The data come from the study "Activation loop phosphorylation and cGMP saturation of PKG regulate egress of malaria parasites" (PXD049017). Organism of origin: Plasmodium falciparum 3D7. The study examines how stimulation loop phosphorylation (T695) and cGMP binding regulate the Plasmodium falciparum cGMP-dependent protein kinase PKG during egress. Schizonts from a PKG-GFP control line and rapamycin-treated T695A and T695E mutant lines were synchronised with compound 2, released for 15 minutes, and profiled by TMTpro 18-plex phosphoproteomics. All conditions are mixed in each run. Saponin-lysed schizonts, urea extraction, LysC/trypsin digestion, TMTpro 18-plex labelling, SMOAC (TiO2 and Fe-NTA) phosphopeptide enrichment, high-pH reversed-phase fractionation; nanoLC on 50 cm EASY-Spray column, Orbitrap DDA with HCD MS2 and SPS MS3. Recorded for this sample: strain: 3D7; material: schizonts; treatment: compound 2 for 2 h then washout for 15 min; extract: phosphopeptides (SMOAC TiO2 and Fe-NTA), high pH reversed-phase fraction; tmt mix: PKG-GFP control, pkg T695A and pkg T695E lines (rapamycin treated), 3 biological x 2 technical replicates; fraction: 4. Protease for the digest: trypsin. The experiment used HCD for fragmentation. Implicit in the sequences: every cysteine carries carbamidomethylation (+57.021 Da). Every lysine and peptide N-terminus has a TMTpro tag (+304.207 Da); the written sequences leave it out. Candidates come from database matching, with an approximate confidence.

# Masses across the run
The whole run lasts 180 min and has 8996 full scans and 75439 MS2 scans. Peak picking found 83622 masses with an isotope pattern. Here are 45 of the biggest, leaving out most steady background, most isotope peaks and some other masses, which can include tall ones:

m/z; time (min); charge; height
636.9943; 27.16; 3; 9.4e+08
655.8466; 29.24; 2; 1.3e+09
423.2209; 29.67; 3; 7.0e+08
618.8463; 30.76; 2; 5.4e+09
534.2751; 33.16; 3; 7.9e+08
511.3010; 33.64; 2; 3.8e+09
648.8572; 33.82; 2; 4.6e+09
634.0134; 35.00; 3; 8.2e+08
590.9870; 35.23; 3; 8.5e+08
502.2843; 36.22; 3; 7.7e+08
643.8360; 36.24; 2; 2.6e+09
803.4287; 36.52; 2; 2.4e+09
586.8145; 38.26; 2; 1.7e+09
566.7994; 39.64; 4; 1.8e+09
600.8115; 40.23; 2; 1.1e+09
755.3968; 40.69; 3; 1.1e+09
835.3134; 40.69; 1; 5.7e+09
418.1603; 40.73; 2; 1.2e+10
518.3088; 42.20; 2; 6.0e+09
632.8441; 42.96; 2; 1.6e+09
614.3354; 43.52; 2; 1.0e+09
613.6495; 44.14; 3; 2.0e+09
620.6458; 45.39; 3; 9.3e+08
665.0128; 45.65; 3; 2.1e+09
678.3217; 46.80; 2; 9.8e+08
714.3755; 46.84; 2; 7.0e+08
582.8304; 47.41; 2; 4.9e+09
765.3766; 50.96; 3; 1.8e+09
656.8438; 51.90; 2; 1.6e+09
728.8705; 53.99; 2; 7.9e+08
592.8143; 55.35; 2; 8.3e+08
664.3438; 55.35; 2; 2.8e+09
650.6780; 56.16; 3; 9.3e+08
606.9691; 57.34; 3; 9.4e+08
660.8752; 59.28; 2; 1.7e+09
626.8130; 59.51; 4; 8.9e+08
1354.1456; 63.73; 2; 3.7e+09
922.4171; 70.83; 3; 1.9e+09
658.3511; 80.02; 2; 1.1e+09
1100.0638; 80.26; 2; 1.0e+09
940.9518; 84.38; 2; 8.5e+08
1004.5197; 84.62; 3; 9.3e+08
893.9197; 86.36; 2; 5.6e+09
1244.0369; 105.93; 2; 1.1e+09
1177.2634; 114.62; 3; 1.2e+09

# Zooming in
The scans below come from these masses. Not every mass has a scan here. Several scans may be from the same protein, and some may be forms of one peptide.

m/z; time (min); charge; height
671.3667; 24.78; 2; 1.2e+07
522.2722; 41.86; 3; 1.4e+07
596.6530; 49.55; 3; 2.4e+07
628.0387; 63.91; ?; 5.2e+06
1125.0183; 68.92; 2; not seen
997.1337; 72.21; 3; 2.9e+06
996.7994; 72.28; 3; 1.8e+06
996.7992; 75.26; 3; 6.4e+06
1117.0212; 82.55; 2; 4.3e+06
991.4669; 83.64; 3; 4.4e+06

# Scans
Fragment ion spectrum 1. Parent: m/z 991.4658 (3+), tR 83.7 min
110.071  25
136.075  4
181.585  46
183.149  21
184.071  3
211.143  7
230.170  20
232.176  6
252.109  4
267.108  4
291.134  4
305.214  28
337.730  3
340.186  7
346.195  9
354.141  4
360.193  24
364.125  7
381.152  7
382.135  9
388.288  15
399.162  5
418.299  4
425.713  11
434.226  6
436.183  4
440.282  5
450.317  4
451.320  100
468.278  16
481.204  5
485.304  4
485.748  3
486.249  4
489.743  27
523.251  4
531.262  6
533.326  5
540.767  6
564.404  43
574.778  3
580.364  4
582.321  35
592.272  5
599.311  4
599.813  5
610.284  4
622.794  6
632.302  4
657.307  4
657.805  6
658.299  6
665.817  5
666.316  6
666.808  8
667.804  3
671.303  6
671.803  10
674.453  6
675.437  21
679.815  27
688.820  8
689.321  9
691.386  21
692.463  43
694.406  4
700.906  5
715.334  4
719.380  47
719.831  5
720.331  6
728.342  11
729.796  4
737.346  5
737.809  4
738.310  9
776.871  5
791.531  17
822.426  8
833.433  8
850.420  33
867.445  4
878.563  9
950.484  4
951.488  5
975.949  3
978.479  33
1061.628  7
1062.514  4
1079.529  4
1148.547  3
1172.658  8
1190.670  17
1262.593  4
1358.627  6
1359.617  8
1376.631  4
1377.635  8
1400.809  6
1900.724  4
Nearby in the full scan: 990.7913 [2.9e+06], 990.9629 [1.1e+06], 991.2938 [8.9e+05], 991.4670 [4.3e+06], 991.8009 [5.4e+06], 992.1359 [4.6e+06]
Fragment assignments:
451.320 y1+ +K
564.404 y2+ +I
692.463 y3+ +Q
791.531 y4+ +V
878.563 y5+ +S
468.278 b1+ +Y
582.321 b2+ +N
719.380 b3+ +H
360.193 b3++
850.420 b4+ +M
425.713 b4++
978.479 b5+ +Q
489.743 b5++
1079.529 b6+ +T
737.809 b9++ +S(ph)NN
674.453 y3-H2O+
675.437 y3-NH3+
1061.628 y7-H3PO4+
1190.670 y8-H3PO4+
1400.809 y10-H3PO4+
700.906 y10-H3PO4++
531.262 b6-H2O++
1148.547 b7-H3PO4+
574.778 b7-H3PO4++
1262.593 b8-H3PO4+
1376.631 b9-H3PO4+
688.820 b9-H3PO4++
737.346 b10-H3PO4++
440.282 a1+
691.386 a3+
822.426 a4+
950.484 a5+
183.149 internal PI-CO
211.143 internal PI
252.109 internal NH
340.186 internal PIE
110.071 immonium H
136.075 immonium Y
305.214 cleaved tag
689.321 b9-H3PO4++ isotope
951.488 a5+ isotope
Peptide matches: {"YNHMQTS(ph)NNPIES(ph)NSVQIK": "65%", "YNHMQT(ph)SNNPIES(ph)NSVQIK": "30%"}
These differ only in where the modification sits.
Protein: Spindle pole body protein, putative (PF3D7_0303500, O97225)

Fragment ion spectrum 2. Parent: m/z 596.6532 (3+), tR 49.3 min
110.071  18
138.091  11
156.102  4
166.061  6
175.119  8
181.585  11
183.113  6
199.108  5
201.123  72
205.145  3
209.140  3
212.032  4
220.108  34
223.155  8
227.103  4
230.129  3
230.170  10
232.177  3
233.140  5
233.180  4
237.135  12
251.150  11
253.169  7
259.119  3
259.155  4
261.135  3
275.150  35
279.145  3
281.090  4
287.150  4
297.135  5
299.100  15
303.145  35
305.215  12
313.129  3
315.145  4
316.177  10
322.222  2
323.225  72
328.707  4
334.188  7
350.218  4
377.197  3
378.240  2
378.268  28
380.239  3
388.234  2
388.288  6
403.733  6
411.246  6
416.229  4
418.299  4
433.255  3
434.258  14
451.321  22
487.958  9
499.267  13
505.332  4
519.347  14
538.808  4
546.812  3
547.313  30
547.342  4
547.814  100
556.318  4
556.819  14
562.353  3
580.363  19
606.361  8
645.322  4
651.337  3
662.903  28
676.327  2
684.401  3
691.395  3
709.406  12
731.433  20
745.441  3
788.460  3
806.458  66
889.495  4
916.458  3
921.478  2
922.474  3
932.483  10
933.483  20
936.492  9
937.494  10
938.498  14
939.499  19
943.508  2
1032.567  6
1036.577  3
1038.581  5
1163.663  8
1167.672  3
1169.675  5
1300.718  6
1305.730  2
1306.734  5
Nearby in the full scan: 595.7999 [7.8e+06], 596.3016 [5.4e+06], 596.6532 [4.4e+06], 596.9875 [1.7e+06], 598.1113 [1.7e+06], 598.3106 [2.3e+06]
Fragment assignments:
451.321 y1+ +K
580.363 y2+ +E
709.406 y3+ +E
806.458 y4+ +P
403.733 y4++
921.478 y5+ +D
418.299 b1+ +L
505.332 b2+ +S
562.353 y2-H2O+
691.395 y3-H2O+
305.215 cleaved tag
922.474 y5+ isotope
Peptide matches: {"LSTCTDPEEK": "85%"}
Protein: Spindle pole body protein, putative (PF3D7_0303500, O97225)

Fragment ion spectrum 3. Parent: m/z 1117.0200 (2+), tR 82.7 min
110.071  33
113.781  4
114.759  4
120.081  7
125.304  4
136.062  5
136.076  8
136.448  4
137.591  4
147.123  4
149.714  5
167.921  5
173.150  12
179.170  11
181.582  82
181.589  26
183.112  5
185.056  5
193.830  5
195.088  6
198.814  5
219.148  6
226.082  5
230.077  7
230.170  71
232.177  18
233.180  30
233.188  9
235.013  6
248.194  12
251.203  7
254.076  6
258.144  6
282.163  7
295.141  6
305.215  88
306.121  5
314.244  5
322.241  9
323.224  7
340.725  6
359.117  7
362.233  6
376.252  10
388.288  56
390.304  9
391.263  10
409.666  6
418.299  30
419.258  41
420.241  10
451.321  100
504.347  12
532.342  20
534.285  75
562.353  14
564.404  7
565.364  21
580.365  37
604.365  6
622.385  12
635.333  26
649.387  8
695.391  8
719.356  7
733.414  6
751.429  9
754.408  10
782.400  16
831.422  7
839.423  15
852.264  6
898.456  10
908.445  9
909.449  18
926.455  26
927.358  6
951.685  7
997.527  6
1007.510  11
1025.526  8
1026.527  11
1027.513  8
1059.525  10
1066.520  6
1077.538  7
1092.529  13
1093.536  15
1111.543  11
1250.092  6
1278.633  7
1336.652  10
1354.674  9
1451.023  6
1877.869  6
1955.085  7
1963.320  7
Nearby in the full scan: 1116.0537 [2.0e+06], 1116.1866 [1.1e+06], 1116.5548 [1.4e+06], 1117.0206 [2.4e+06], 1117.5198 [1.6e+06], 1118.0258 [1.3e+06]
Fragment assignments:
451.321 y1+ +K
580.365 y2+ +E
695.391 y3+ +D
1027.513 y6+ +SMN
419.258 b1+ +N
534.285 b2+ +D
635.333 b3+ +T
782.400 b4+ +F
839.423 b5+ +G
926.455 b6+ +S
1025.526 b7+ +V
562.353 y2-H2O+
908.445 b6-H2O+
1007.510 b7-H2O+
391.263 a1+
754.408 a4+
898.456 a6+
997.527 a7+
120.081 immonium F
305.215 cleaved tag
Peptide matches: {"NDTFGSVT(ph)SMNDEK": "80%", "NDTFGSVTS(ph)MNDEK": "20%"}
These differ only in where the modification sits.
Protein: Spindle pole body protein, putative (PF3D7_0303500, O97225)

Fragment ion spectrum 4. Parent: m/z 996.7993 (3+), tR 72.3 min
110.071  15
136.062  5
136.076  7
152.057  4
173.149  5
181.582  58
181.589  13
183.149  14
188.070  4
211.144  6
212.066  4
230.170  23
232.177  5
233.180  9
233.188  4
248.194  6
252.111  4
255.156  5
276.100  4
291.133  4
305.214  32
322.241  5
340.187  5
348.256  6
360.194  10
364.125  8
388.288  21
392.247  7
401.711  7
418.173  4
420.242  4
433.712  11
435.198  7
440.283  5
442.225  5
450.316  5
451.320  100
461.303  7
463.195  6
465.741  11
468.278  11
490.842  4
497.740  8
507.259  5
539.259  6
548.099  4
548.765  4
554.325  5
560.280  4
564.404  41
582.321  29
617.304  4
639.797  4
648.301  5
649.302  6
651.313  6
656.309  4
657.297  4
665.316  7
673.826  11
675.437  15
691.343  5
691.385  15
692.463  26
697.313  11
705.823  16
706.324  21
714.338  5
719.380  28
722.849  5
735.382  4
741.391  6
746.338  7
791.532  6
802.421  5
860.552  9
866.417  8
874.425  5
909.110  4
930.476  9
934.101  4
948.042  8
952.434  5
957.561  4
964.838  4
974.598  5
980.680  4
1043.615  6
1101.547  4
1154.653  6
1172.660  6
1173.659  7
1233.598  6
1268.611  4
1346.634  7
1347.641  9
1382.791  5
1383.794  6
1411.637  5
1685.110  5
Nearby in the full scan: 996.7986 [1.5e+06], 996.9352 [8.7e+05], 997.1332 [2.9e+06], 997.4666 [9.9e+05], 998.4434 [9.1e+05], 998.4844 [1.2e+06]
Fragment assignments:
451.320 y1+ +K
564.404 y2+ +I
692.463 y3+ +Q
791.532 y4+ +V
468.278 b1+ +Y
582.321 b2+ +N
719.380 b3+ +H
360.194 b3++
866.417 b4+ +M(ox)
433.712 b4++
497.740 b5++ +Q
705.823 b9++
675.437 y3-NH3+
860.552 y5-H3PO4+
974.598 y6-H3PO4+
802.421 b4-CH4SO+
930.476 b5-CH4SO+
539.259 b6-H2O++
639.797 b8-H2O++
1346.634 b9-CH4SO+
697.313 b9-NH3++
440.283 a1+
554.325 a2+
691.385 a3+
183.149 internal PI-CO
211.144 internal PI
252.111 internal NH
276.100 internal M(ox)Q
340.187 internal PIE
110.071 immonium H
136.076 immonium Y
305.214 cleaved tag
706.324 b9++ isotope
1347.641 b9-CH4SO+ isotope
Peptide matches: {"YNHM(ox)QTSNNPIES(ph)NS(ph)VQIK": "60%", "YNHM(ox)QT(ph)SNNPIESNS(ph)VQIK": "30%"}
These differ only in where the modification sits.
Protein: Spindle pole body protein, putative (PF3D7_0303500, O97225)

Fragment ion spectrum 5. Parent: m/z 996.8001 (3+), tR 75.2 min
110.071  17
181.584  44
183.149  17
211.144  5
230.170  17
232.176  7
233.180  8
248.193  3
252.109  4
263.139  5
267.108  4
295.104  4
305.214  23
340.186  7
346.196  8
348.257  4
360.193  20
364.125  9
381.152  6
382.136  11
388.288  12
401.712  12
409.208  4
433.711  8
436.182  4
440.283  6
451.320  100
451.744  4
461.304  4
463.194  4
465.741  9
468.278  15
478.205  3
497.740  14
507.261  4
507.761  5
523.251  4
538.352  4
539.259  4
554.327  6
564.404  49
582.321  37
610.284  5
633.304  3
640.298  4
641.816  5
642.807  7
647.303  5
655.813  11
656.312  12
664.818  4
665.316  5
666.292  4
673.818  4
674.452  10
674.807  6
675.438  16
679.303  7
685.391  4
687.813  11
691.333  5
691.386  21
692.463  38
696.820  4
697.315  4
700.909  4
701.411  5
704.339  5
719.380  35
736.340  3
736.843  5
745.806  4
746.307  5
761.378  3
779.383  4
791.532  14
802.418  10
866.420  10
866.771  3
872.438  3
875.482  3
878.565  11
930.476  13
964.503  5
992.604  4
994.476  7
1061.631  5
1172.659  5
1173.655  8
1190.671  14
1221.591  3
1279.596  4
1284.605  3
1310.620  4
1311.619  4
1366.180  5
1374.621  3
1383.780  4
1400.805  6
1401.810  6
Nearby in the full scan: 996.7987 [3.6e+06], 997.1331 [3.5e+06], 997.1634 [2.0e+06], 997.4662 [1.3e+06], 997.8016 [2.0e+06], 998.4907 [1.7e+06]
Fragment assignments:
451.320 y1+ +K
564.404 y2+ +I
692.463 y3+ +Q
791.532 y4+ +V
878.565 y5+ +S
992.604 y6+ +N
468.278 b1+ +Y
582.321 b2+ +N
719.380 b3+ +H
360.193 b3++
866.420 b4+ +M(ox)
433.711 b4++
994.476 b5+ +Q
497.740 b5++
745.806 b9++
674.452 y3-H2O+
675.438 y3-NH3+
1061.631 y7-H3PO4+
1190.671 y8-H3PO4+
1400.805 y10-H3PO4+
700.909 y10-H3PO4++
802.418 b4-CH4SO+
930.476 b5-CH4SO+
539.259 b6-H3PO4++
696.820 b9-H3PO4++
440.283 a1+
554.327 a2+
691.386 a3+
183.149 internal PI-CO
211.144 internal PI
252.109 internal NH
340.186 internal PIE
110.071 immonium H
305.214 cleaved tag
701.411 y10-H3PO4++ isotope
746.307 b9++ isotope
1401.810 y10-H3PO4+ isotope
Peptide matches: {"YNHM(ox)QT(ph)SNNPIES(ph)NSVQIK": "75%", "YNHM(ox)QTS(ph)NNPIES(ph)NSVQIK": "25%"}
These differ only in where the modification sits.
Protein: Spindle pole body protein, putative (PF3D7_0303500, O97225)

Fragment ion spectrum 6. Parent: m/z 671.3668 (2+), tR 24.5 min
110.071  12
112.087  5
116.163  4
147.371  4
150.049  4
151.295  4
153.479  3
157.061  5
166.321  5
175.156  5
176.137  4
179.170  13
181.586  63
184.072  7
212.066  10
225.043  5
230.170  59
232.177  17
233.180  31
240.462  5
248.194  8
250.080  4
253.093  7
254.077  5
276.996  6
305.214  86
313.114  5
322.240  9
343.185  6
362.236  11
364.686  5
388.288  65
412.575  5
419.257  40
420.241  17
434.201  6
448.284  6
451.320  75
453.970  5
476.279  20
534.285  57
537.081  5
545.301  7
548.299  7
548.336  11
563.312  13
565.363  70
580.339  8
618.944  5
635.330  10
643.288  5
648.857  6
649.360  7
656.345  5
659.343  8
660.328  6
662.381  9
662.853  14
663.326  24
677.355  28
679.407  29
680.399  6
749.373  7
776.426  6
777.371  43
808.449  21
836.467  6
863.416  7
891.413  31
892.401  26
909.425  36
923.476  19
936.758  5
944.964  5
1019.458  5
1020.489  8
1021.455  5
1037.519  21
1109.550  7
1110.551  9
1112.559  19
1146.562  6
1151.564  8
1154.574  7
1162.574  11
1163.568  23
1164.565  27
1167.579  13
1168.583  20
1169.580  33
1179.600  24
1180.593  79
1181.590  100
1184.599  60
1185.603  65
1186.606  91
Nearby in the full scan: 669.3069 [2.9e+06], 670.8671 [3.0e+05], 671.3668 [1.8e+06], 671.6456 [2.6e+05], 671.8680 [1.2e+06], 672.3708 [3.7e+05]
Fragment assignments:
451.320 y1+ +K
565.363 y3+ +GG
679.407 y4+ +N
808.449 y5+ +E
420.241 b1+ +D
534.285 b2+ +N
663.326 b3+ +E
777.371 b4+ +N
891.413 b6+ +GG
548.336 y3-NH3+
662.381 y4-NH3+
635.330 a3+
749.373 a4+
863.416 a6+
662.853 p-NH3++
305.214 cleaved tag
Peptide matches: {"DNENGGK": "95%"}
Protein: Erythrocyte membrane protein 1 (var, A0A191VZ20)

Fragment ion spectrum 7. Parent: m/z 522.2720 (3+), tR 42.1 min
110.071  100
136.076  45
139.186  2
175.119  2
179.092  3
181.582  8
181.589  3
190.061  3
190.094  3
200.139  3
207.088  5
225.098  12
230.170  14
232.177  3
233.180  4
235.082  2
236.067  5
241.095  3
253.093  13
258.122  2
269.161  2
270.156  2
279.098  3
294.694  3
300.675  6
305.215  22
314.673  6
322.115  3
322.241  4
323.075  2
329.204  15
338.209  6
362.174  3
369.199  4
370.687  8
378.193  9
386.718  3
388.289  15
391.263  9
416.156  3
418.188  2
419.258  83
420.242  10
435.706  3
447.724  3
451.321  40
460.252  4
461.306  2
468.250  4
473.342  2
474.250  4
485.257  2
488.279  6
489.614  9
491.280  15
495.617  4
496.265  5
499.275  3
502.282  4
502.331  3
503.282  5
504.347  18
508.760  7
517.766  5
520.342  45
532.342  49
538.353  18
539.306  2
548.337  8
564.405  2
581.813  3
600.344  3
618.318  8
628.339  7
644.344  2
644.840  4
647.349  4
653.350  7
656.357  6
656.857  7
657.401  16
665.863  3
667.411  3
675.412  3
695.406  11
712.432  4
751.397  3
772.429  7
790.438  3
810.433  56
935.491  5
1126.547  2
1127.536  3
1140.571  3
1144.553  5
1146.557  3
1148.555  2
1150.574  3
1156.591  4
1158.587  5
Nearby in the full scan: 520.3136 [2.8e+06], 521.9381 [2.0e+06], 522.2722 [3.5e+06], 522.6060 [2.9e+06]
Fragment assignments:
451.321 y1+ +K
618.318 y2+ +S(ph)
378.193 y3++ +H
435.706 y4++ +D
1146.557 y6+ +IY
419.258 b1+ +N
532.342 b2+ +I
695.406 b3+ +Y
810.433 b4+ +D
474.250 b5++ +H
520.342 y2-H3PO4+
657.401 y3-H3PO4+
329.204 y3-H3PO4++
772.429 y4-H3PO4+
386.718 y4-H3PO4++
935.491 y5-H3PO4+
468.250 y5-H3PO4++
508.760 b6-H3PO4++
391.263 a1+
504.347 a2+
667.411 a3+
489.614 p-H3PO4+++
225.098 internal DH-CO
253.093 internal DH
279.098 internal YD
416.156 internal YDH
110.071 immonium H
136.076 immonium Y
305.215 cleaved tag
Peptide matches: {"NIYDHS(ph)K": "99%"}
Protein: Spindle pole body protein, putative (PF3D7_0303500, O97225)

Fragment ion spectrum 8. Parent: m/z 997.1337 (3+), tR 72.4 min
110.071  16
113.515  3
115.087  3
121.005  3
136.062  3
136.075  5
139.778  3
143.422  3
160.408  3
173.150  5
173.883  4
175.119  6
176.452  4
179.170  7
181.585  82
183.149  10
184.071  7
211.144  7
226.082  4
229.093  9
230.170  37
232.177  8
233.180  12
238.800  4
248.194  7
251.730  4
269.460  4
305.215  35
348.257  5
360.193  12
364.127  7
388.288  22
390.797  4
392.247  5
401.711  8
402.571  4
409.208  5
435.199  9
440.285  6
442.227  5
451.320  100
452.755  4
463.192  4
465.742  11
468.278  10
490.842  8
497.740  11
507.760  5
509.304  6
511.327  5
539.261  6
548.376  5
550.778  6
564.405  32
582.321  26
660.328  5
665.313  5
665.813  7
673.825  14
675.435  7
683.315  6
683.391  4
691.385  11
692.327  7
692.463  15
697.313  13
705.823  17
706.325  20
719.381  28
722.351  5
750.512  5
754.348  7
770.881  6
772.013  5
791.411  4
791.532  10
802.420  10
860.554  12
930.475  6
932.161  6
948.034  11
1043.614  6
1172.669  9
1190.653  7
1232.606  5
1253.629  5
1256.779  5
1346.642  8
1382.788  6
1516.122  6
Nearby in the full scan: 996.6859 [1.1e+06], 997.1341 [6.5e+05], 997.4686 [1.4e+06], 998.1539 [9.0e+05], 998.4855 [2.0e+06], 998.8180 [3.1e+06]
Fragment assignments:
451.320 y1+ +K
564.405 y2+ +I
692.463 y3+ +Q
791.532 y4+ +V
468.278 b1+ +Y
582.321 b2+ +N
719.381 b3+ +H
360.193 b3++
497.740 b5++ +M(ox)Q
705.823 b9++
754.348 b10++ +P
675.435 y3-NH3+
860.554 y5-H3PO4+
802.420 b4-CH4SO+
930.475 b5-CH4SO+
539.261 b6-H2O++
1232.606 b8-CH4SO+
1346.642 b9-CH4SO+
697.313 b9-NH3++
440.285 a1+
691.385 a3+
110.071 immonium H
136.075 immonium Y
305.215 cleaved tag
706.325 b9++ isotope
Peptide matches: {"YNHM(ox)QTSNNPIES(ph)NS(ph)VQIK as its M+1 isotope": "95%"}
Protein: Spindle pole body protein, putative (PF3D7_0303500, O97225)

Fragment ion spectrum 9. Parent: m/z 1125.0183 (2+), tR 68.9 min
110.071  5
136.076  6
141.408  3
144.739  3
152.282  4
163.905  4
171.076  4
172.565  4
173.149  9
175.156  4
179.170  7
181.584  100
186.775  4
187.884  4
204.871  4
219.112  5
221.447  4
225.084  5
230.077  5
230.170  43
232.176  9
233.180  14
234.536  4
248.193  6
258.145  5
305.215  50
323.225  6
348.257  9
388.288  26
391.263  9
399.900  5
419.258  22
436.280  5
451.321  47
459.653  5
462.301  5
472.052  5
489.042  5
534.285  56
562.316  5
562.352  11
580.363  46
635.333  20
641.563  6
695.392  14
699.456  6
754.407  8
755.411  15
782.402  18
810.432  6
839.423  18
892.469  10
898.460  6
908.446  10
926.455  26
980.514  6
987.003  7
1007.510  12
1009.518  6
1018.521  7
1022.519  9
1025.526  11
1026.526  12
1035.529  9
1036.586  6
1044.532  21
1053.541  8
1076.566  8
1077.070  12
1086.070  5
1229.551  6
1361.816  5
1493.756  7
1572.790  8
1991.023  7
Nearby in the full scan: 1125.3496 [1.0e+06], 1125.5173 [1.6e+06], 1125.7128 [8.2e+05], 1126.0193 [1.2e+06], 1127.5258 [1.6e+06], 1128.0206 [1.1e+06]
Fragment assignments:
451.321 y1+ +K
580.363 y2+ +E
695.392 y3+ +D
419.258 b1+ +N
534.285 b2+ +D
635.333 b3+ +T
782.402 b4+ +F
839.423 b5+ +G
926.455 b6+ +S
1025.526 b7+ +V
562.352 y2-H2O+
892.469 y5-CH4SO+
908.446 b6-H2O+
1007.510 b7-H2O+
391.263 a1+
754.407 a4+
898.460 a6+
305.215 cleaved tag
1026.526 b7+ isotope
Peptide matches: {"NDTFGSVTS(ph)M(ox)NDEK": "70%", "NDTFGSVT(ph)SM(ox)NDEK": "30%"}
These differ only in where the modification sits.
Protein: Spindle pole body protein, putative (PF3D7_0303500, O97225)

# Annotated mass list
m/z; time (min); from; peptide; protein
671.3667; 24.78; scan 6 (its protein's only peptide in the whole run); DNENGGK; var (rests on one peptide)
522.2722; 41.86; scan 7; NIYDHS(ph)K; Spindle pole body protein, putative (O97225)
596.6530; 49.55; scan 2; LSTCTDPEEK; Spindle pole body protein, putative (O97225)
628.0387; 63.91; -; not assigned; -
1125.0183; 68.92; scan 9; NDTFGSVTS(ph)M(ox)NDEK (site uncertain); Spindle pole body protein, putative (O97225)
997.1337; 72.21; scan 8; YNHM(ox)QTSNNPIES(ph)NS(ph)VQIK as its M+1 isotope; Spindle pole body protein, putative (O97225)
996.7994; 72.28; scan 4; YNHM(ox)QTSNNPIES(ph)NS(ph)VQIK (site uncertain); Spindle pole body protein, putative (O97225)
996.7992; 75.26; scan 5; YNHM(ox)QT(ph)SNNPIES(ph)NSVQIK (site uncertain); Spindle pole body protein, putative (O97225)
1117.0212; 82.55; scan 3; NDTFGSVT(ph)SMNDEK (site uncertain); Spindle pole body protein, putative (O97225)
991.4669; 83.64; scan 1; YNHMQTS(ph)NNPIES(ph)NSVQIK (site uncertain); Spindle pole body protein, putative (O97225)

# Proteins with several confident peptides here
- Scans 1, 2, 3, 4, 5, 7, 8 and 9: 4 peptides of Spindle pole body protein, putative (PF3D7_0303500, O97225). These scans cover residues 169-182, 699-705, 929-938 and 1953-1971 of its 2226 residues.